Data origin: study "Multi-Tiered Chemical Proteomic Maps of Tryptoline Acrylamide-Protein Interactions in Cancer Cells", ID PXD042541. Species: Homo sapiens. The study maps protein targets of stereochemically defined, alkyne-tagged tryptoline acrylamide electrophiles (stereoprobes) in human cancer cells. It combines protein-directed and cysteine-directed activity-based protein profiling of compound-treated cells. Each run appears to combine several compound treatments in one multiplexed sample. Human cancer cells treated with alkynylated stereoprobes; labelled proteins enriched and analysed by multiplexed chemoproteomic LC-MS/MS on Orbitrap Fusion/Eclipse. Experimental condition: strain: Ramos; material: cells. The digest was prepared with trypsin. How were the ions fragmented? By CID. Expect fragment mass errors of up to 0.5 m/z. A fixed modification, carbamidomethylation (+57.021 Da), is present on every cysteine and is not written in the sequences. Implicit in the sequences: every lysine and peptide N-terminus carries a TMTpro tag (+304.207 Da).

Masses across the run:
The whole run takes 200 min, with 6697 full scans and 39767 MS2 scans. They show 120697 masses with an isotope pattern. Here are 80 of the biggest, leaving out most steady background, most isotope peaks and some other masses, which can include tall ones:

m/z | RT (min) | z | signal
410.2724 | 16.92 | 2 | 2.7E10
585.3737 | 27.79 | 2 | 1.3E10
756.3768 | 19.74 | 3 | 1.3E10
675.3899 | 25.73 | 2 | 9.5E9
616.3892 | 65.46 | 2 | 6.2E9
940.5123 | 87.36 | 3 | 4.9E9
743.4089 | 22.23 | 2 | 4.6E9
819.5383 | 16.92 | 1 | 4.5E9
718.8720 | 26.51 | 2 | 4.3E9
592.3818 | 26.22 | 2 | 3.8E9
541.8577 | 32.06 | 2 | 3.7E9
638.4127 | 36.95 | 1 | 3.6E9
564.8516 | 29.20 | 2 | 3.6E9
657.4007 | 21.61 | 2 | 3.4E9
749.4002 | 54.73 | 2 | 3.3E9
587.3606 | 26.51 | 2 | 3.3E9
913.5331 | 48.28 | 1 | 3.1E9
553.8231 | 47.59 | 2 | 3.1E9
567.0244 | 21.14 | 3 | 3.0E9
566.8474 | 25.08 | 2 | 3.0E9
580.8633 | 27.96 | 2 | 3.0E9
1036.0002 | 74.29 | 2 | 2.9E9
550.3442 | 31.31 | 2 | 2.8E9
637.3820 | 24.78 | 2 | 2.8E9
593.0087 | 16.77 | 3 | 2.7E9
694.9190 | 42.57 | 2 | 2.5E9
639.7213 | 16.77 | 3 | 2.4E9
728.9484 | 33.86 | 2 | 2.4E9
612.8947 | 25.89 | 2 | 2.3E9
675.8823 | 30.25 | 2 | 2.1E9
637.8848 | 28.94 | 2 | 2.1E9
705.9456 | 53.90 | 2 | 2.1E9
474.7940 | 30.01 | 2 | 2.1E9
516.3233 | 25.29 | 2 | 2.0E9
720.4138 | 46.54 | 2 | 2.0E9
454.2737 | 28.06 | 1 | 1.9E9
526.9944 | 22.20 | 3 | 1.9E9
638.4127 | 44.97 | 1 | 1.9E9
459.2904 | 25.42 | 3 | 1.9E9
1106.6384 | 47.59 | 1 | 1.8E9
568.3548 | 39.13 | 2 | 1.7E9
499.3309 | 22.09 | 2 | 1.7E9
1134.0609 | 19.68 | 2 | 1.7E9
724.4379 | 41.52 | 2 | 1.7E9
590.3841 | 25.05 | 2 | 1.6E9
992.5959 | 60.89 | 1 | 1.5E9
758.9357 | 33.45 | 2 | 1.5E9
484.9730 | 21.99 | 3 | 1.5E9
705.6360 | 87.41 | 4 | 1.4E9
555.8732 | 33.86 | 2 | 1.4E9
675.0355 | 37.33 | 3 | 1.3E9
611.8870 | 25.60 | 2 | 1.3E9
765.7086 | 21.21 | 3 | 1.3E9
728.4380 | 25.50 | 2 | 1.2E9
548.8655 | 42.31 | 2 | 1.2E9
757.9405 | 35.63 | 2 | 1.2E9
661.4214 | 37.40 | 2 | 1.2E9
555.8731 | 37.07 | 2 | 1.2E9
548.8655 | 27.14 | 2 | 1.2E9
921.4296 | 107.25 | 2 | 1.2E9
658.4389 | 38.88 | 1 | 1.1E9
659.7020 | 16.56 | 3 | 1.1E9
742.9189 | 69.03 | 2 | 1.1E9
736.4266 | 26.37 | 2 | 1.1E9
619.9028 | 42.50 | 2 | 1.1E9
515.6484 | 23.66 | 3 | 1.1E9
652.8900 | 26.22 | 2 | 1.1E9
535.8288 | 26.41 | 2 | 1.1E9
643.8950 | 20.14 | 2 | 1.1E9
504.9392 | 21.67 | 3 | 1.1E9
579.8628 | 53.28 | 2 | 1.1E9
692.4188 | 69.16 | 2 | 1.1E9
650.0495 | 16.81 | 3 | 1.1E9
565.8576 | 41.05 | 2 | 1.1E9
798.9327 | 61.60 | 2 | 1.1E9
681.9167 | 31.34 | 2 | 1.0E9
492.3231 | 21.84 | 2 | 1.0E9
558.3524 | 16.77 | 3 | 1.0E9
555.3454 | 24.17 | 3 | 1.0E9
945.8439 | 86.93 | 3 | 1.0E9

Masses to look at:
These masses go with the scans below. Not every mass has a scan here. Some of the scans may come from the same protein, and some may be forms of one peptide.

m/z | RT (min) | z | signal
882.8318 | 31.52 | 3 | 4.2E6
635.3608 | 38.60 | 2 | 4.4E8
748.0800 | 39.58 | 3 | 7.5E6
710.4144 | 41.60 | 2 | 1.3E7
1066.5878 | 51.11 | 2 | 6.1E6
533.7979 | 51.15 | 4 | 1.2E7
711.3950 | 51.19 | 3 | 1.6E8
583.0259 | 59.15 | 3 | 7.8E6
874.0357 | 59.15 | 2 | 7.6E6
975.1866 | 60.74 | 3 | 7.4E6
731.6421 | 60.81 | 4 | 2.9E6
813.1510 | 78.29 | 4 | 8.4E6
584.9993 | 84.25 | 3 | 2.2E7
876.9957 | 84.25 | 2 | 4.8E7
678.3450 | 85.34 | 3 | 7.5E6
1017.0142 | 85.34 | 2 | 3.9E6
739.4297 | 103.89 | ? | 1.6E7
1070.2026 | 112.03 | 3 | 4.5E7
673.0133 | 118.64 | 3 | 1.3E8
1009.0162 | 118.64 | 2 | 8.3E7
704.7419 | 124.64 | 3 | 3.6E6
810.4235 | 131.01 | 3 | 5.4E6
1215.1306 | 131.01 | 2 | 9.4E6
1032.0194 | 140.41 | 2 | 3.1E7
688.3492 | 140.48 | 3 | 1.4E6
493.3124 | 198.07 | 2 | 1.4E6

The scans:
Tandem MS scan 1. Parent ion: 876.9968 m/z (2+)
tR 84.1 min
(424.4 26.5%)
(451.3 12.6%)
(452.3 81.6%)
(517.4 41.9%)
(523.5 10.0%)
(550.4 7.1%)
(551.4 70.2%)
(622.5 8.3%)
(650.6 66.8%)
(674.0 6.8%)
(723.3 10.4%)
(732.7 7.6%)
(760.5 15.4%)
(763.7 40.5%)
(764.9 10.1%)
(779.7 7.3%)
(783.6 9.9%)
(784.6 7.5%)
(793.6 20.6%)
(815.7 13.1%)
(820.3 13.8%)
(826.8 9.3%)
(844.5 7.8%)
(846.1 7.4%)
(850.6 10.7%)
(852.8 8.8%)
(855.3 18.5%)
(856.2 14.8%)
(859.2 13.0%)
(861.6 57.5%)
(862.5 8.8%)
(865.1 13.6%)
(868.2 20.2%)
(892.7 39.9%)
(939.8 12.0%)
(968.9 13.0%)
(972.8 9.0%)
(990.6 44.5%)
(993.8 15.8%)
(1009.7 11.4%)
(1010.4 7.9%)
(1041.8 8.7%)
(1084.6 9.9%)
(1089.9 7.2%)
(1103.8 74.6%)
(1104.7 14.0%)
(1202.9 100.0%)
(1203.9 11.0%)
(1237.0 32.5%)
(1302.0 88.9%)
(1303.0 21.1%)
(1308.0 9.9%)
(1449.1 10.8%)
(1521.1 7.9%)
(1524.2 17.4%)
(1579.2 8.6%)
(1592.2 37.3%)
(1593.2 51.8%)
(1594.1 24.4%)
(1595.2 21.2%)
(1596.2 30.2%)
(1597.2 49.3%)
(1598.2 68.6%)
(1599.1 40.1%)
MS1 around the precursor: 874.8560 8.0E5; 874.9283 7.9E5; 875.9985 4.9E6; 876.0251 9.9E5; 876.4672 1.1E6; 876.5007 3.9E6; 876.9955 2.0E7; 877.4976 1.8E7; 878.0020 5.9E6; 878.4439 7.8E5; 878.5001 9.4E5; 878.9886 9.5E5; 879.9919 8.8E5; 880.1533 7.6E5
Best candidate: FVVLETGGEAGITR
Assignment confidence: 99%
Other contenders: none
From: Zinc finger CCCH-type antiviral protein 1 (ZC3HAV1, Q7Z2W4)
What each peak is: 1202.9: y(12), 1302.0: y(13), 452.3: b(1), 1103.8: y(11), 551.4: b(2), 650.6: b(3), 861.6: y(9), 990.6: y(10), 517.4: y(5), 763.7: b(4), 892.7: b(5), 1237.0: b(9), 424.4: a(1), 1303.0: y(13) iso1, 868.2: parent-H2O^2+, 993.8: b(6), 760.5: y(8), 1104.7: y(11) iso1, 1203.9: y(12) iso1, 523.5: a(2), 1308.0: b(10), 862.5: y(9) iso1, 1579.2: b(13), 622.5: a(3), 844.5: y(9)-NH3, 1089.9: b(8)-H2O

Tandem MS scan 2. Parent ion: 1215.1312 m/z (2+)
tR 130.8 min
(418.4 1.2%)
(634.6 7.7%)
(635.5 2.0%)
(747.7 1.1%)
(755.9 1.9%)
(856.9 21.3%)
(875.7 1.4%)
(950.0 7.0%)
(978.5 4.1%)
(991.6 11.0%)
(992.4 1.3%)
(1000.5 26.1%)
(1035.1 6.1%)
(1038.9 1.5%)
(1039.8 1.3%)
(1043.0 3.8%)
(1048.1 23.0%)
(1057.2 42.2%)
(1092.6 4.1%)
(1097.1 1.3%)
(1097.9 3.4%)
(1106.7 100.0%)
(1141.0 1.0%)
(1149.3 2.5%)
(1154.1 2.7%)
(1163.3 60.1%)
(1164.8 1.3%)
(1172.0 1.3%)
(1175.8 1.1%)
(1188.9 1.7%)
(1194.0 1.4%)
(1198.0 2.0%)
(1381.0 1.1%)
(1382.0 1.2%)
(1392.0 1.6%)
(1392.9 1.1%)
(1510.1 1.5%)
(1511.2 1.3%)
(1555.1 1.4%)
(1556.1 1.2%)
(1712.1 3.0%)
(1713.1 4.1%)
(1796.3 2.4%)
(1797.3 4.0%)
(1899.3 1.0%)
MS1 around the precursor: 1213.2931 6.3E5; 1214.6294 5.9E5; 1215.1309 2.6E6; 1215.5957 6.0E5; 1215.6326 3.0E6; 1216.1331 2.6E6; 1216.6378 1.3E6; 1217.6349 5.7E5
Best candidate: LTDIQYGREESDWTIVLS
Assignment confidence: 90%
Other contenders: none
From: Branched-chain-amino-acid aminotransferase, cytosolic (BCAT1, P54687)
What each peak is: 856.9: b(12)^2+, 634.6: b(3), 1712.1: b(12), 1796.3: y(15), 635.5: b(3) iso1, 1510.1: b(10), 1511.2: b(10) iso1, 1382.0: b(9) iso1, 1381.0: b(9)

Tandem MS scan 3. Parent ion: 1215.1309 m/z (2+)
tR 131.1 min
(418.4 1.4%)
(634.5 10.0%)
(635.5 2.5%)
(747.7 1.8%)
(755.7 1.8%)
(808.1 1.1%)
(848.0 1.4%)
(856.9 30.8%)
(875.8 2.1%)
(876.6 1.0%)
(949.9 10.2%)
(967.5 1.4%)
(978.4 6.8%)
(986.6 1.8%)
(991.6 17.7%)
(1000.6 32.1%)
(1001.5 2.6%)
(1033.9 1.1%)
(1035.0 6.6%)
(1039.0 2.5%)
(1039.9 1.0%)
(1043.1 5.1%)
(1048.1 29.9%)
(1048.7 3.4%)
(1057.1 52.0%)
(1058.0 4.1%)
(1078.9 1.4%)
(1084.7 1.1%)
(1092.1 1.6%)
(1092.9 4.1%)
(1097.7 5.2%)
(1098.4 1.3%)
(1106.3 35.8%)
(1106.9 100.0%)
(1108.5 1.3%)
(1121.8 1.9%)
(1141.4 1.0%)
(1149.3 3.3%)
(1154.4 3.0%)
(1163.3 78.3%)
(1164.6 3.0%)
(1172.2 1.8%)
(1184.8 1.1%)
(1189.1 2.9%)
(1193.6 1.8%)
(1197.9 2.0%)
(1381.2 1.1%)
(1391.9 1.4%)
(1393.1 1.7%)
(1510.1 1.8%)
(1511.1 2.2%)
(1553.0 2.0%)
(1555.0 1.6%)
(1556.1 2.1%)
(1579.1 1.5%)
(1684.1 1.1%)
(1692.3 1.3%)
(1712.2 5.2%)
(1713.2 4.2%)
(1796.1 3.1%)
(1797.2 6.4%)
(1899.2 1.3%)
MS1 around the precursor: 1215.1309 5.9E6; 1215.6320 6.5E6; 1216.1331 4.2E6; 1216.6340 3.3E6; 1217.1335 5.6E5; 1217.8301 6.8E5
Same precursor as scan 2 and at about the same time. Shared peaks include scan 2's b(3), b(12) and y(15).
Best candidate: LTDIQYGREESDWTIVLS
Assignment confidence: 99%
Other contenders: none
From: Branched-chain-amino-acid aminotransferase, cytosolic (BCAT1, P54687)
What each peak is: 1106.3: b(16)^2+, 949.9: b(13)^2+, 634.5: b(3), 1712.2: b(12), 1713.2: b(12) iso1, 1796.1: y(15), 635.5: b(3) iso1, 1039.0: b(6), 875.8: b(5), 1039.9: b(6) iso1, 876.6: b(5) iso1

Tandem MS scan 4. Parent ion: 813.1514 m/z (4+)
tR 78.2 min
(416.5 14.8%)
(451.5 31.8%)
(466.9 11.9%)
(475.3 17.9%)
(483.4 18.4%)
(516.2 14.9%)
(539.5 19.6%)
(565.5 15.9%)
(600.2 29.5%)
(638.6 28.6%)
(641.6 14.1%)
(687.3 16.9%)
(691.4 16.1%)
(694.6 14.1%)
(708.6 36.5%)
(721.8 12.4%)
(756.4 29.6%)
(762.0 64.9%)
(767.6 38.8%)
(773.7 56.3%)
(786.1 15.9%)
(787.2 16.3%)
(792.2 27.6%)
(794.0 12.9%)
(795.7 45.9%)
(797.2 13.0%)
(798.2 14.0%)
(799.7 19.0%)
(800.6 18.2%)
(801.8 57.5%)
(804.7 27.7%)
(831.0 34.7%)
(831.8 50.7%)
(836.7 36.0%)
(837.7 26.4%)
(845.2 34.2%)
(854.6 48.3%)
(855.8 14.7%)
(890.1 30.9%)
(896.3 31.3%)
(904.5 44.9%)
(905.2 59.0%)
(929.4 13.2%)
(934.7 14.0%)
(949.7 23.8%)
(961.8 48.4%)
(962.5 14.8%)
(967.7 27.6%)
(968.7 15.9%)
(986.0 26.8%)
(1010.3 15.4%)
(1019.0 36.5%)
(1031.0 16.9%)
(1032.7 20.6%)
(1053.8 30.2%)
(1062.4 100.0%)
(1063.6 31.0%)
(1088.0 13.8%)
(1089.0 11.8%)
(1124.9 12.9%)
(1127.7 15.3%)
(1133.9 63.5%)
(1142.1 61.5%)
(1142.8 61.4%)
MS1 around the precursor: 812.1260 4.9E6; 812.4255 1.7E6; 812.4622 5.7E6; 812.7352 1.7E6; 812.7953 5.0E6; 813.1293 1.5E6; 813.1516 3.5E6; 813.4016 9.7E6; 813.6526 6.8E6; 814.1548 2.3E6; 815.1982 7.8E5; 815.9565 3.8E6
Best candidate: AYVESICSNNFDSFLHETHENK
Assignment confidence: 99%
Other contenders: none
From: Zinc finger CCCH-type antiviral protein 1 (ZC3HAV1, Q7Z2W4)
What each peak is: 1062.4: y(15)^2+, 762.0: y(16)^3+, 1142.1: y(16)^2+, 831.8: y(4), 961.8: y(13)^2+, 854.6: b(5), 795.7: b(11)^2+, 904.5: y(12)^2+, 767.6: b(4), 1019.0: y(14)^2+, 708.6: y(15)^3+, 831.0: y(11)^2+, 451.5: y(1), 600.2: y(7)^2+, 638.6: b(3), 967.7: b(6), 949.7: b(6)-H2O, 539.5: b(2), 799.7: y(17)^3+, 565.5: y(2), 968.7: b(6) iso1, 1127.7: b(7), 416.5: y(4)^2+, 855.8: b(5) iso1, 641.6: y(13)^3+, 694.6: y(3), 466.9: y(5)^2+

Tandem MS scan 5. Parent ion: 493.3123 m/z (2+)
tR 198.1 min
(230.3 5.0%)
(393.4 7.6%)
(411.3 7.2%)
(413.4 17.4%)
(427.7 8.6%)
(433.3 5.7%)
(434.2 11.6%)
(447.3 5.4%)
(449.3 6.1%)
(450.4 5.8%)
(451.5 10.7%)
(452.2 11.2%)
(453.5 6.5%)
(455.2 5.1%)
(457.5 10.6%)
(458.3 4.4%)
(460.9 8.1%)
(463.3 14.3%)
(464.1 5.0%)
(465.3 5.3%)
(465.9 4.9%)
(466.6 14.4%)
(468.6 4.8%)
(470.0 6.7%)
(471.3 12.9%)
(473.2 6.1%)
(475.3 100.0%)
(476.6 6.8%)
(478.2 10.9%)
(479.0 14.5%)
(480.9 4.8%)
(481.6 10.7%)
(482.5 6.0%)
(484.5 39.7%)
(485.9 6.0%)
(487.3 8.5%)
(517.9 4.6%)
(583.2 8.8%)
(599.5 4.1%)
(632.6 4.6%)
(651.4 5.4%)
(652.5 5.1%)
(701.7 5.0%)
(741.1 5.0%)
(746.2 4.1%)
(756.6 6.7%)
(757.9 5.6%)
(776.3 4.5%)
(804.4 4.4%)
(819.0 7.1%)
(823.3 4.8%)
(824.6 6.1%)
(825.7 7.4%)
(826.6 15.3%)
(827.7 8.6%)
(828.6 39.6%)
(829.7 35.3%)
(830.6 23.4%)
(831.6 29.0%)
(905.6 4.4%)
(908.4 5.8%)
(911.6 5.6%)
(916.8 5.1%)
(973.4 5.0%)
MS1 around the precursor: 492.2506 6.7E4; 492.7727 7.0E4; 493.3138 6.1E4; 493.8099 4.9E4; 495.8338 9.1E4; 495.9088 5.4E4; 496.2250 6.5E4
Best candidate: no peptide assigned

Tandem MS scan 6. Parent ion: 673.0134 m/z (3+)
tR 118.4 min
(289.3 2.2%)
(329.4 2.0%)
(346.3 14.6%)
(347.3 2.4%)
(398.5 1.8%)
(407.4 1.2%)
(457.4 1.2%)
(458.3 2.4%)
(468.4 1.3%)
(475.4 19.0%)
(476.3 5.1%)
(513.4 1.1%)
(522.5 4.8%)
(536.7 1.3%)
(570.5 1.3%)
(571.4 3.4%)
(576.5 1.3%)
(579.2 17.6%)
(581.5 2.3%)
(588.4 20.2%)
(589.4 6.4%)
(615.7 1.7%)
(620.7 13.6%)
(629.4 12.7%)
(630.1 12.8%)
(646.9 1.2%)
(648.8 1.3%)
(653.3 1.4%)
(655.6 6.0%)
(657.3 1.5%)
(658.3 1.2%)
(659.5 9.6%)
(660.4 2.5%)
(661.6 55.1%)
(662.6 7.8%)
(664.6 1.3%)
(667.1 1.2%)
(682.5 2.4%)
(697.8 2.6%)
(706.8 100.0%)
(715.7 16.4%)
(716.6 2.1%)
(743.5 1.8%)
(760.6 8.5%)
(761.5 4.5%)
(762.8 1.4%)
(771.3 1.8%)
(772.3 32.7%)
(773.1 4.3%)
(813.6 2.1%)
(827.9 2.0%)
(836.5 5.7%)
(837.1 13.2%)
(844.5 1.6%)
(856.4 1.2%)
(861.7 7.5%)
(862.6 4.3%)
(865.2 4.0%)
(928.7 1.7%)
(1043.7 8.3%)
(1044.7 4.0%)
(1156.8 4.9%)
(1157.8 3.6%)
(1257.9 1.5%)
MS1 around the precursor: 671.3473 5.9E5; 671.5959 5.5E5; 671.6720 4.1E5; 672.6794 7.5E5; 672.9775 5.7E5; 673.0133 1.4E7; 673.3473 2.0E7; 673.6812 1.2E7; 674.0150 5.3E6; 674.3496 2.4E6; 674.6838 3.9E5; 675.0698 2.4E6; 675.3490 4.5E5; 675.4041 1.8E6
Best candidate: YLTMDDLTTALEGNR
Assignment confidence: 99%
Other contenders: none
From: Branched-chain-amino-acid aminotransferase, cytosolic (BCAT1, P54687)
What each peak is: 706.8: b(10)-H2O^2+, 772.3: b(11)^2+, 588.4: y(5), 475.4: y(4), 579.2: b(7)^2+, 715.7: b(10)^2+, 346.3: y(3), 620.7: b(8)-H2O^2+, 629.4: b(8)^2+, 659.5: y(6), 760.6: y(7), 1043.7: b(6), 861.7: y(8), 589.4: y(5) iso1, 836.5: b(12)^2+, 476.3: y(4) iso1, 1156.8: b(7), 761.5: y(7) iso1, 862.6: y(8) iso1, 1044.7: b(6) iso1, 865.2: b(13)^2+, 1157.8: b(7) iso1, 571.4: y(5)-NH3, 660.4: y(6) iso1, 682.5: b(3), 458.3: y(4)-NH3, 581.5: b(2), 289.3: y(2), 813.6: b(4), 329.4: y(3)-NH3

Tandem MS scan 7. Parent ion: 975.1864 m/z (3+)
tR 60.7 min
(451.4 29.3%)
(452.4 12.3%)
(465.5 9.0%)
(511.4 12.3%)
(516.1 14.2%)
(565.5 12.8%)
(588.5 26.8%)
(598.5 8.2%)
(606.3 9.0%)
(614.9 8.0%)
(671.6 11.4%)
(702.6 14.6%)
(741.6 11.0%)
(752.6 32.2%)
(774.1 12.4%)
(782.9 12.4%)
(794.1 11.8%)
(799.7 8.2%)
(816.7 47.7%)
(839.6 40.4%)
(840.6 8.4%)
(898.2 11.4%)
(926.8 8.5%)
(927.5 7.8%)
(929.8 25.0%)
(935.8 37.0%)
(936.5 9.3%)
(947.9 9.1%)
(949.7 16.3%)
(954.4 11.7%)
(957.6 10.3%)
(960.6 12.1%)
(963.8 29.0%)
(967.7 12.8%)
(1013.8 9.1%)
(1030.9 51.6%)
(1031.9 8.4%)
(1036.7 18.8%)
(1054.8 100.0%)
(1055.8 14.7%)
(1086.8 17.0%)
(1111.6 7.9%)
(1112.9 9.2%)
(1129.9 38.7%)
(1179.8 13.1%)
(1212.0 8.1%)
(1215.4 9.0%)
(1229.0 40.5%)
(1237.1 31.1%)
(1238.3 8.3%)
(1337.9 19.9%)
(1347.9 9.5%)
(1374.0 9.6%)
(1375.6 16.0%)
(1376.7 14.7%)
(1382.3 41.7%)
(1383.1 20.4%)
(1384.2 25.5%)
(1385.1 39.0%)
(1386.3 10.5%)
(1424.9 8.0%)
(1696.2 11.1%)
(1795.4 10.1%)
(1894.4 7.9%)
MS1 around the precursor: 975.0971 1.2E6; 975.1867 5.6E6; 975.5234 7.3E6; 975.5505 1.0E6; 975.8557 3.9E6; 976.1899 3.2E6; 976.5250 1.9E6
Best candidate: FNGESQSPGESGTIVVTLNNHK
Assignment confidence: 99%
Other contenders: none
From: Sentrin-specific protease 5 (SENP5, Q96HI0)
What each peak is: 1054.8: b(7) or b(18)^2+, 1030.9: y(6), 816.7: y(4), 1229.0: y(8), 839.6: b(5), 1129.9: y(7), 935.8: y(15)^2+, 752.6: b(4), 1237.1: y(21)^2+, 451.4: y(1), 588.5: y(2), 929.8: y(5), 1337.9: b(10), 1036.7: b(7)-H2O, 1086.8: y(18)^2+, 949.7: b(6)-H2O, 702.6: y(3), 516.1: y(6)^2+, 1179.8: y(20)^2+, 565.5: y(7)^2+, 967.7: b(6), 794.1: y(12)^2+, 671.6: y(9)^2+, 898.2: b(15)^2+, 1696.2: b(14), 1112.9: y(7)-NH3, 1013.8: y(6)-NH3, 947.9: b(16)^2+, 465.5: y(5)^2+, 926.8: y(15)-H2O^2+, 840.6: b(5) iso1, 1031.9: y(6) iso1, 799.7: y(4)-NH3, 1212.0: y(8)-NH3, 1424.9: b(11), 614.9: y(8)^2+, 1894.4: b(16), 1111.6: b(19)^2+, 927.5: y(15)-NH3^2+

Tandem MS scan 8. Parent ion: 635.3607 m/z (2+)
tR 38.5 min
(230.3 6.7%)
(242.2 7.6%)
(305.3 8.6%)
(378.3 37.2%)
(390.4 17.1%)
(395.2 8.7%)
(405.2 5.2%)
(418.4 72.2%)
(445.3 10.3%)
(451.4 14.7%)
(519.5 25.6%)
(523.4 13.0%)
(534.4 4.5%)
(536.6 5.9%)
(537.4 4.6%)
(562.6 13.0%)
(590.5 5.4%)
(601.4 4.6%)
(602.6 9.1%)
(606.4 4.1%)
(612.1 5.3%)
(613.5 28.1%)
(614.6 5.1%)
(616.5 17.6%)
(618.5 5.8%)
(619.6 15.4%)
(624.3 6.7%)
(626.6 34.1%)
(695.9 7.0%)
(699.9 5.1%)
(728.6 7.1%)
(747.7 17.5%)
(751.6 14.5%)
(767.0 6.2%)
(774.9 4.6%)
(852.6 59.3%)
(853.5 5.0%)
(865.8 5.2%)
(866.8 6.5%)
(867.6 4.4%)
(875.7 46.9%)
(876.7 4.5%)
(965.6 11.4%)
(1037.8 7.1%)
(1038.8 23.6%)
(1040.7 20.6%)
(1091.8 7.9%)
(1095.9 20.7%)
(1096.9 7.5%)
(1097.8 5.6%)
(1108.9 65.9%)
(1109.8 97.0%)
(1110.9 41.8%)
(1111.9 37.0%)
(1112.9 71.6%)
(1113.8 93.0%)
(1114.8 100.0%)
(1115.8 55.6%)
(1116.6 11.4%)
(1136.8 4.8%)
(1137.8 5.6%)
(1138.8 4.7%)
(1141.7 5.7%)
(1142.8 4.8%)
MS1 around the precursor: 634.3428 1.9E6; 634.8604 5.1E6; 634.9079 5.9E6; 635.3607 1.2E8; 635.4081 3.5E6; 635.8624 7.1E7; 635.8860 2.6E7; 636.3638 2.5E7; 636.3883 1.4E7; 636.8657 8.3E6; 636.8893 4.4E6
Best candidate: LTDIQYGR
Assignment confidence: 99%
Other contenders: none
From: Branched-chain-amino-acid aminotransferase, cytosolic (BCAT1, P54687)
What each peak is: 418.4: b(1), 852.6: y(7), 875.7: b(5), 626.6: parent-H2O^2+, 519.5: b(2), 1038.8: b(6), 1095.9: b(7), 616.5: b(3)-H2O, 747.7: b(4), 390.4: a(1), 619.6: y(5)-NH3, 751.6: y(6), 523.4: y(4), 395.2: y(3), 1096.9: b(7) iso1, 618.5: y(5)-H2O, 853.5: y(7) iso1, 876.7: b(5) iso1

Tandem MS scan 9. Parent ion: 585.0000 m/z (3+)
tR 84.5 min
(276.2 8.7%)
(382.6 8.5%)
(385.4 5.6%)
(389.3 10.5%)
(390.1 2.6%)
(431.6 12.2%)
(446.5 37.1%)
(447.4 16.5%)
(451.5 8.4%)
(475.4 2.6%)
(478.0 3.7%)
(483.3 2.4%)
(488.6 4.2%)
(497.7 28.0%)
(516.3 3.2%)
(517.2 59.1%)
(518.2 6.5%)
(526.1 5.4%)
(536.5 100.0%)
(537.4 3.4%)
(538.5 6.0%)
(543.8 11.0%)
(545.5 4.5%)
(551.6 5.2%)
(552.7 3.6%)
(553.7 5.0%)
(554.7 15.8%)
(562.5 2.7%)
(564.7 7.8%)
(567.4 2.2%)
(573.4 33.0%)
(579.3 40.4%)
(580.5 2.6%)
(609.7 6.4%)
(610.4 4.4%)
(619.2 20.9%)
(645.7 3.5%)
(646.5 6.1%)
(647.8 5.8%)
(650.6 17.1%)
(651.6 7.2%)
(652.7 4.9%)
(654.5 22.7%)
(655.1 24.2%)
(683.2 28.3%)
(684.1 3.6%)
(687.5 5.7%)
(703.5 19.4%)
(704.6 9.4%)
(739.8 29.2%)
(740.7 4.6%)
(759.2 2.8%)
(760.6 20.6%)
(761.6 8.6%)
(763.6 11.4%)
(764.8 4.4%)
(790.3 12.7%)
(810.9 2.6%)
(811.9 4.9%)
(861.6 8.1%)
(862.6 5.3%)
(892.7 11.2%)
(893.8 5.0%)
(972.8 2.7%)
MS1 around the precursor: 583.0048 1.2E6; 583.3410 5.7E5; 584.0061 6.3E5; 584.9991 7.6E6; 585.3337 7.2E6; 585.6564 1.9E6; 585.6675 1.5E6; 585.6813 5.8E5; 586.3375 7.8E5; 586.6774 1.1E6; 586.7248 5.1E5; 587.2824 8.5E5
Same neutral mass as scan 1, in a different charge state and at about the same time. The peaks in common include scan 1's b(2), b(3), b(4), b(5), y(8) and y(9).
Best candidate: FVVLETGGEAGITR
Assignment confidence: 99%
Other contenders: none
From: Zinc finger CCCH-type antiviral protein 1 (ZC3HAV1, Q7Z2W4)
What each peak is: 517.2: b(7)-H2O^2+ or y(5), 579.3: parent-H2O^3+, 446.5: y(4), 739.8: b(12)^2+, 683.2: b(11)^2+, 497.7: b(6)^2+, 654.5: b(10)^2+, 619.2: b(9)^2+, 760.6: y(8), 703.5: y(7), 650.6: b(3), 554.7: b(8)^2+, 790.3: b(13)^2+, 431.6: y(9)^2+, 763.6: b(4), 892.7: b(5), 389.3: y(3), 704.6: y(7) iso1, 276.2: y(2), 761.6: y(8) iso1, 382.6: b(4)^2+, 861.6: y(9), 646.5: y(6), 526.1: b(7)^2+, 862.6: y(9) iso1, 551.6: b(2), 893.8: b(5) iso1, 764.8: b(4) iso1

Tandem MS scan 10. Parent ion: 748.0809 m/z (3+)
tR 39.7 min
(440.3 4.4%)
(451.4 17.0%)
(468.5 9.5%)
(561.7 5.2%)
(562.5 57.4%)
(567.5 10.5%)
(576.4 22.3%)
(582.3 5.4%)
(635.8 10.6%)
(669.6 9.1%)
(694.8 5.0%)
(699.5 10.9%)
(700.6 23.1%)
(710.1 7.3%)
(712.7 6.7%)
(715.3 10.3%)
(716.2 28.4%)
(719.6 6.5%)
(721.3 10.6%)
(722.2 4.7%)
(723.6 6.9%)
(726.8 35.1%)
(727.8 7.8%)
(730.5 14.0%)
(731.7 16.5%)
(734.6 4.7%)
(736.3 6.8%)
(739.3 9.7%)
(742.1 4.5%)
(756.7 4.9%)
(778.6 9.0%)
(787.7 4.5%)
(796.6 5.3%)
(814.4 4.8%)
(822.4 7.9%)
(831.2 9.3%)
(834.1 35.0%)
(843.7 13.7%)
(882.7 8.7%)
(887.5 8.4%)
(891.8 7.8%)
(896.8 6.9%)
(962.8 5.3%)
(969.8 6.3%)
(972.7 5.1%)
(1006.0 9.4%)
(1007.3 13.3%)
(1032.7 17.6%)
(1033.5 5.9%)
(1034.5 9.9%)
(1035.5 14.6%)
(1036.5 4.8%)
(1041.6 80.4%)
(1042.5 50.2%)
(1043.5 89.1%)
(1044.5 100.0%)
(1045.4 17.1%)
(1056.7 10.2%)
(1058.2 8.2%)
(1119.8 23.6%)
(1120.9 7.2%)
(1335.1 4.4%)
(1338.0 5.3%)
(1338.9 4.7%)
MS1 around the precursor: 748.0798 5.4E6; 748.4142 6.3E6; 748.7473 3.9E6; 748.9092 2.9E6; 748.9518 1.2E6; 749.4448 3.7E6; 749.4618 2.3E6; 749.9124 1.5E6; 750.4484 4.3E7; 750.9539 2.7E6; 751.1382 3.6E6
Best candidate: GVDKDFESSSMK
Assignment confidence: 99%
Other contenders: none
From: E3 ubiquitin-protein ligase RBBP6 (RBBP6, Q7Z6E9)
What each peak is: 562.5: b(5)^2+, 834.1: y(9)^2+, 1119.8: y(7), 700.6: b(7)^2+, 576.4: b(3), 451.4: y(1), 843.7: y(5), 635.8: b(6)^2+, 831.2: b(10)^2+, 669.6: y(3), 778.6: b(9)-H2O^2+, 882.7: y(10)-H2O^2+, 887.5: b(11)-H2O^2+, 891.8: y(10)^2+, 1120.9: y(7) iso1, 896.8: b(11)^2+, 582.3: y(2), 972.7: y(6), 756.7: y(4), 787.7: b(9)^2+

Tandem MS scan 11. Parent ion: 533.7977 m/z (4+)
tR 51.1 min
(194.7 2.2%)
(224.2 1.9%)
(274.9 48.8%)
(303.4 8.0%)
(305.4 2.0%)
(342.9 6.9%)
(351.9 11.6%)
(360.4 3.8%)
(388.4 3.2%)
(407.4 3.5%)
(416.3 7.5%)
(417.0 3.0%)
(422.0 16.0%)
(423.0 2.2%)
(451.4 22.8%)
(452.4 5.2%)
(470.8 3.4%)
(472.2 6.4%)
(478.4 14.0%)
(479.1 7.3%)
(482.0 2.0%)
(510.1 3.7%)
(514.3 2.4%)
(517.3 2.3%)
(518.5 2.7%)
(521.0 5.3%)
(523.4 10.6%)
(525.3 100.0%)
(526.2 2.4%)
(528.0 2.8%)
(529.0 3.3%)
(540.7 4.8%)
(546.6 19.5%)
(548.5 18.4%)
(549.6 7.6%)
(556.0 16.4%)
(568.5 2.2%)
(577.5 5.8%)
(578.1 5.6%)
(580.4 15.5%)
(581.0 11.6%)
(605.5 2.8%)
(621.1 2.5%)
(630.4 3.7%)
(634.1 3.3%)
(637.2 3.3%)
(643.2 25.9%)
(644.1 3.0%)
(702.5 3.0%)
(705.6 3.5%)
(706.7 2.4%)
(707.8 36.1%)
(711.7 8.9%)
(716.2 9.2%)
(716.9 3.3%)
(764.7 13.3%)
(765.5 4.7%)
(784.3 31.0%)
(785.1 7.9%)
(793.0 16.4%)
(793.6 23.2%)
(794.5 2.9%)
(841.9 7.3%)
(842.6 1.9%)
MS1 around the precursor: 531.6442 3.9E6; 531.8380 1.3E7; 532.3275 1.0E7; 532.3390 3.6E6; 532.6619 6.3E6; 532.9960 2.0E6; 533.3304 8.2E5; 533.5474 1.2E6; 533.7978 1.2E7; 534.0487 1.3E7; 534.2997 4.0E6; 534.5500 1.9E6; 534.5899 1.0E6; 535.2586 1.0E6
Best candidate: GETIHIPTMENGPK
Assignment confidence: 99%
Other contenders: none
From: Branched-chain-amino-acid aminotransferase, cytosolic (BCAT1, P54687)
What each peak is: 274.9: y(2)^2+, 707.8: b(10)^2+, 784.3: b(12)-H2O^2+ or b(12)-NH3^2+, 643.2: b(9)^2+, 451.4: y(1), 548.5: y(2), 793.0: b(12)^2+, 422.0: b(5)^2+, 580.4: y(8)-H2O^2+, 478.4: b(6)^2+, 764.7: b(11)^2+, 303.4: y(3)^2+, 549.6: y(2) iso1, 577.5: b(8)^2+, 452.4: y(1) iso1, 605.5: y(3), 842.6: b(5)

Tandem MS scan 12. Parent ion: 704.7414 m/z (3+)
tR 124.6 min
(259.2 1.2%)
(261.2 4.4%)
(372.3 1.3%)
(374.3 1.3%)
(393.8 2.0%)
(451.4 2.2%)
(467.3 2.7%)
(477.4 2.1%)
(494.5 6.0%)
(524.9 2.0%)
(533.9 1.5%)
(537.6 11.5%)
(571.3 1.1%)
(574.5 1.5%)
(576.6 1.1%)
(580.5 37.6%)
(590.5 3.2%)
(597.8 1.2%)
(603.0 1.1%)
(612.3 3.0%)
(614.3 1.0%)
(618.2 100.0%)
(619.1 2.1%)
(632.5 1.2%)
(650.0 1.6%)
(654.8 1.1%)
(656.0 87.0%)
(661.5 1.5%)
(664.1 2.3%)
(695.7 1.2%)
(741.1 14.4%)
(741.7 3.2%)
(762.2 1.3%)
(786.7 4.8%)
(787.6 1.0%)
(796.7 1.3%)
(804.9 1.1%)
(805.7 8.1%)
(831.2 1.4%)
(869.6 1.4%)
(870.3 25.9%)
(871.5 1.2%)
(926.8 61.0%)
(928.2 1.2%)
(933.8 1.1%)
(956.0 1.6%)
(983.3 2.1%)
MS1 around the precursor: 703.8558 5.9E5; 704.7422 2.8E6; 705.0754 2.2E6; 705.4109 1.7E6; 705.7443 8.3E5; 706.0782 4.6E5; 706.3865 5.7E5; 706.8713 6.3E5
Best candidate: ATLPVFDKEELLE
Assignment confidence: 99%
Other contenders: none
From: Branched-chain-amino-acid aminotransferase, cytosolic (BCAT1, P54687)
What each peak is: 926.8: b(11)^2+, 870.3: b(10)^2+, 741.1: b(8)^2+, 805.7: b(9)^2+, 786.7: b(5), 261.2: y(2), 467.3: b(6)^2+, 664.1: y(8)^2+, 983.3: b(12)^2+, 477.4: b(2), 787.6: b(5) iso1

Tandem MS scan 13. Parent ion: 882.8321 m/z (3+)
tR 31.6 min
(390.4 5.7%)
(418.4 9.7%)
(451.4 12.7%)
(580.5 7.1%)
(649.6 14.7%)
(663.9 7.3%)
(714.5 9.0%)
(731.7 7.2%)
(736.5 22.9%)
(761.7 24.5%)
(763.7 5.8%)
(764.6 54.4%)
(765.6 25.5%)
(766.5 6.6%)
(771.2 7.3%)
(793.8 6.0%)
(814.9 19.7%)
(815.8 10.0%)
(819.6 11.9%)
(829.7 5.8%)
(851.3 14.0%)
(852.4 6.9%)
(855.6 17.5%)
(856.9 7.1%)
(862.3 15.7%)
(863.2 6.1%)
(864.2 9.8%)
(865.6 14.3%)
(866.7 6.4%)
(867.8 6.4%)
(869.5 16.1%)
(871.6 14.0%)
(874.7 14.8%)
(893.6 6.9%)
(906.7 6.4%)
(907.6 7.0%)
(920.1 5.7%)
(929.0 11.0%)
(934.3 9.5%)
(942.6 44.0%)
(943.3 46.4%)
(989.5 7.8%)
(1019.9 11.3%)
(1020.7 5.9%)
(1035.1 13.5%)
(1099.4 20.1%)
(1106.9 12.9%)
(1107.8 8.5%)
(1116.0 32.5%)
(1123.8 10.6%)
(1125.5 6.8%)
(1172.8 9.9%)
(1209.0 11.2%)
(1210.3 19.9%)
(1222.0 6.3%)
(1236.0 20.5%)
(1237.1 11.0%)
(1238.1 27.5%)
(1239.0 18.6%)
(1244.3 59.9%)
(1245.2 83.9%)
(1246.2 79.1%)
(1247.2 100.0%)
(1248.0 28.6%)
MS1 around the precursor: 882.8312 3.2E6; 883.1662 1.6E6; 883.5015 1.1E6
Best candidate: IGSTENISNTKEPSEK
Assignment confidence: 90%
Other contenders: none
From: E3 ubiquitin-protein ligase RBBP6 (RBBP6, Q7Z6E9)
What each peak is: 764.6: y(4), 765.6: y(4) iso1, 814.9: y(9)^2+, 451.4: y(1), 418.4: b(1), 771.2: y(8)^2+, 580.5: y(2), 893.6: y(5), 906.7: b(6), 390.4: a(1)

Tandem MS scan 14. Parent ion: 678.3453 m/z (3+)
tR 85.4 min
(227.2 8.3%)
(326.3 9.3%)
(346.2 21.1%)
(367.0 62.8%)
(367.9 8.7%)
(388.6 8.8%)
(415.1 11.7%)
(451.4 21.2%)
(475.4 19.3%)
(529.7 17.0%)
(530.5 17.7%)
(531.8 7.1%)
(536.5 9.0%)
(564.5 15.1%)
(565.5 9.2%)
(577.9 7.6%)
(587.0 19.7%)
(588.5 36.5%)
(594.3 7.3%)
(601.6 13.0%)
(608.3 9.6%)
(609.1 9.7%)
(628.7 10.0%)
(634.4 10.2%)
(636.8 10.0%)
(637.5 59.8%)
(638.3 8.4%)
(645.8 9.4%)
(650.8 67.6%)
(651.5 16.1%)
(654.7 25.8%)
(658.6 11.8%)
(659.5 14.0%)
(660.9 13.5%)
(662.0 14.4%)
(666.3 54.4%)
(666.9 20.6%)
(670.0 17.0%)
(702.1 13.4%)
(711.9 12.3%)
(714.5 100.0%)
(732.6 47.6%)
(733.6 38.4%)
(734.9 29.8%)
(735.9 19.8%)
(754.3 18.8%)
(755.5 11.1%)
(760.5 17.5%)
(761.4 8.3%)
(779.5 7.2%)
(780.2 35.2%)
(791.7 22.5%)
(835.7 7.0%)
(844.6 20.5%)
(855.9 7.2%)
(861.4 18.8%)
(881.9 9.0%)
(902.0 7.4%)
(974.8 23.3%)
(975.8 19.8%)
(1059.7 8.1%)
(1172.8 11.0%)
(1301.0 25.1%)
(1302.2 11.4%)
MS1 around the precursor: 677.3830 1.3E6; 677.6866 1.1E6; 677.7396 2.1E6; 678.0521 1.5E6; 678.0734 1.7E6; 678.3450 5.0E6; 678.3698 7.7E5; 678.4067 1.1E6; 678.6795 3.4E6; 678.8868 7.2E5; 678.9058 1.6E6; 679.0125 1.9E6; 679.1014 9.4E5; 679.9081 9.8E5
Against scan 6, this peptide measures about 16.00 Da heavier. Shared peaks include scan 6's y(3), y(4), y(5), y(6), y(7) and y(8). Moved by the same mass, divided by the ion's charge: scan 6's b(6) to 1059.7, b(7) to 1172.8, b(7)^2+ to 587.0, b(8)^2+ to 637.5, b(11)^2+ to 780.2.
Best candidate: YLTM[+15.9949]DDLTTALEGNR
Assignment confidence: 99%
Other contenders: none
From: Branched-chain-amino-acid aminotransferase, cytosolic (BCAT1, P54687)
What each peak is: 714.5: b(10)-H2O^2+, 637.5: b(8)^2+, 588.5: y(5), 780.2: b(11)^2+, 654.7: a(3), 346.2: y(3), 844.6: b(12)^2+ or y(8)-NH3, 587.0: b(7)^2+, 475.4: y(4), 861.4: y(8), 760.5: y(7), 659.5: y(6), 1172.8: b(7), 628.7: b(8)-H2O^2+, 761.4: y(7) iso1, 1059.7: b(6), 577.9: b(7)-H2O^2+, 835.7: b(12)-H2O^2+

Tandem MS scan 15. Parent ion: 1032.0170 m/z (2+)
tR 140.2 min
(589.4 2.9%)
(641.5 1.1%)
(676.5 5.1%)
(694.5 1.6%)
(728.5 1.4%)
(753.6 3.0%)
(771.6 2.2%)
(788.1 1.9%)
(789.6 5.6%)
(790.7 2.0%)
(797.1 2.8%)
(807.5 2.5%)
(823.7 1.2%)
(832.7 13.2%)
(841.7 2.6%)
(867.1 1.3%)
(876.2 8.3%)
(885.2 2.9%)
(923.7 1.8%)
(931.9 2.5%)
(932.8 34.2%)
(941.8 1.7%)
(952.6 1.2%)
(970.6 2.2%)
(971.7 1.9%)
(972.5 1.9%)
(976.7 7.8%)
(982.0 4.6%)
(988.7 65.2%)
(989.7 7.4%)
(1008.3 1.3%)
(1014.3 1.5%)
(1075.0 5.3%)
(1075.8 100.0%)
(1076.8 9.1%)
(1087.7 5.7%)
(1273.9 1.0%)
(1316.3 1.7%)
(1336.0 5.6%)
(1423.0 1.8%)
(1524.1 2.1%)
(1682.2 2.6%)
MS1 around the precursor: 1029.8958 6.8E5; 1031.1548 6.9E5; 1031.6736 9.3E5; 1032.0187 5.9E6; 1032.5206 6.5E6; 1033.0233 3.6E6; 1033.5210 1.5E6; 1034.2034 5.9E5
Best candidate: LDQEWVPYSTSASLY
Assignment confidence: 99%
Other contenders: none
From: Branched-chain-amino-acid aminotransferase, cytosolic (BCAT1, P54687)
What each peak is: 1075.8: b(6), 988.7: y(9), 1076.8: b(6) iso1, 976.7: b(5), 989.7: y(9) iso1, 1087.7: y(10), 1336.0: b(8), 1682.2: b(12), 970.6: y(9)-H2O, 1524.1: b(10), 1423.0: b(9)

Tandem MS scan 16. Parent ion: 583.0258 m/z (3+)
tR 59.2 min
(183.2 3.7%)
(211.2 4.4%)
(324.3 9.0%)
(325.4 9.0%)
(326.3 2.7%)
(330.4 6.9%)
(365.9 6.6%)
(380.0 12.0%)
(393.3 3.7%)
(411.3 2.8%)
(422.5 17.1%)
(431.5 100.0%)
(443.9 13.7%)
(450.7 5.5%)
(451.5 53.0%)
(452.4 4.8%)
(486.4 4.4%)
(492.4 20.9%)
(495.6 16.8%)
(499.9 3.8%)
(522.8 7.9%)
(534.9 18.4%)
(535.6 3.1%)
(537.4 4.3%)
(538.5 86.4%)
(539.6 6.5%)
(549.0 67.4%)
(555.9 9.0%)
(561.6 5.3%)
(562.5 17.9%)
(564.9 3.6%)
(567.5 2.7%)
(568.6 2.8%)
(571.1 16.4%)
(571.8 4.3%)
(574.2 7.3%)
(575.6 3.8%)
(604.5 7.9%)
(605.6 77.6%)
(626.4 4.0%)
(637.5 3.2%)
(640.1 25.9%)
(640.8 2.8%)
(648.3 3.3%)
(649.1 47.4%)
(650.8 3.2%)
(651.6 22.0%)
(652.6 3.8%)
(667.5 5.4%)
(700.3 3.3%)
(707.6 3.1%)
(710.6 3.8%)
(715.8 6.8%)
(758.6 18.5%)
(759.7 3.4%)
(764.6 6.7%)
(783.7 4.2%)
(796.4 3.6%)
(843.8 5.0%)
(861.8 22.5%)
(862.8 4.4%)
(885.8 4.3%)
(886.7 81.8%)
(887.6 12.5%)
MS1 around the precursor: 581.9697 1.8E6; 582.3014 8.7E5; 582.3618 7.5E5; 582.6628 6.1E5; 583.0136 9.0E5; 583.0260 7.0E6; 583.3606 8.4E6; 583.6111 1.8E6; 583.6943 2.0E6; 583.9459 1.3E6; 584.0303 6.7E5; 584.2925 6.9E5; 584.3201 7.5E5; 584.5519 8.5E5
Best candidate: QEPVQPLLSK
Assignment confidence: 99%
Other contenders: none
From: Protein FAM110A (FAM110A, Q9BQ89)
What each peak is: 431.5: y(5)^2+, 538.5: y(2), 886.7: b(5), 605.6: b(8)^2+, 549.0: b(7)^2+, 451.5: y(1), 649.1: b(9)^2+, 640.1: b(9)-H2O^2+, 861.8: y(5), 651.6: y(3), 492.4: b(6)^2+, 758.6: b(4), 562.5: b(2), 422.5: y(5)-H2O^2+, 495.6: y(6)^2+, 443.9: b(5)^2+, 887.6: b(5) iso1, 380.0: b(4)^2+, 764.6: y(4), 539.6: y(2) iso1, 843.8: y(5)-H2O, 452.4: y(1) iso1, 862.8: y(5) iso1, 652.6: y(3) iso1, 759.7: b(4) iso1

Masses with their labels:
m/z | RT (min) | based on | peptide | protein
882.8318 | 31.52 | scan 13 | IGSTENISNTKEPSEK | RBBP6
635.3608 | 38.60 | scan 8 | LTDIQYGR | BCAT1
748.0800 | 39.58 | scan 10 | GVDKDFESSSMK | RBBP6
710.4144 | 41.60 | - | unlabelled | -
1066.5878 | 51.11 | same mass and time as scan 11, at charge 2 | GETIHIPTMENGPK | BCAT1
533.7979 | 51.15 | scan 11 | GETIHIPTMENGPK | BCAT1
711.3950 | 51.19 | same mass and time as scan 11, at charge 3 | GETIHIPTMENGPK | BCAT1
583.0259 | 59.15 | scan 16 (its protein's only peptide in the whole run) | QEPVQPLLSK | FAM110A (rests on one peptide)
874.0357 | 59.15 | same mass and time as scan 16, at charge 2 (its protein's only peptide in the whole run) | QEPVQPLLSK | FAM110A (rests on one peptide)
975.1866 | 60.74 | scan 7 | FNGESQSPGESGTIVVTLNNHK | SENP5
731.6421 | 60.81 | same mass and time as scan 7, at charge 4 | FNGESQSPGESGTIVVTLNNHK | SENP5
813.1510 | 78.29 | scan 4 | AYVESICSNNFDSFLHETHENK | ZC3HAV1
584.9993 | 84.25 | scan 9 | FVVLETGGEAGITR | ZC3HAV1
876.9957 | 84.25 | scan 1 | FVVLETGGEAGITR | ZC3HAV1
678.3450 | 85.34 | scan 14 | YLTM[+15.9949]DDLTTALEGNR | BCAT1
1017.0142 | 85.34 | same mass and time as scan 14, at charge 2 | YLTM[+15.9949]DDLTTALEGNR | BCAT1
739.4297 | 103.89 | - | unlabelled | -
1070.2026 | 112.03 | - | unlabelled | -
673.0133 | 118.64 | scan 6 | YLTMDDLTTALEGNR | BCAT1
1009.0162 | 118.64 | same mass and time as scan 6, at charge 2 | YLTMDDLTTALEGNR | BCAT1
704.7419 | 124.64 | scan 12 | ATLPVFDKEELLE | BCAT1
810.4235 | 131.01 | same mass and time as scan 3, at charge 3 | LTDIQYGREESDWTIVLS | BCAT1
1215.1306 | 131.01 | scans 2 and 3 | LTDIQYGREESDWTIVLS | BCAT1
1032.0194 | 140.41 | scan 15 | LDQEWVPYSTSASLY | BCAT1
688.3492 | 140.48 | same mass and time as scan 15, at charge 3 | LDQEWVPYSTSASLY | BCAT1
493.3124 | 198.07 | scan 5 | unlabelled | -

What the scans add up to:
- Scans 1, 4 and 9: 2 peptides of Zinc finger CCCH-type antiviral protein 1 (ZC3HAV1, Q7Z2W4). These scans cover residues 49-62 and 792-813 of its 902 residues.
- Scans 2, 3, 6, 8, 11, 12, 14 and 15: 6 peptides of Branched-chain-amino-acid aminotransferase, cytosolic (BCAT1, P54687). These scans cover residues 127-139, 147-161, 310-324, 347-360 and 369-386 of its 386 residues.
- Scans 10 and 13: 2 peptides of E3 ubiquitin-protein ligase RBBP6 (RBBP6, Q7Z6E9). These scans cover residues 1155-1166 and 1219-1234 of its 1792 residues.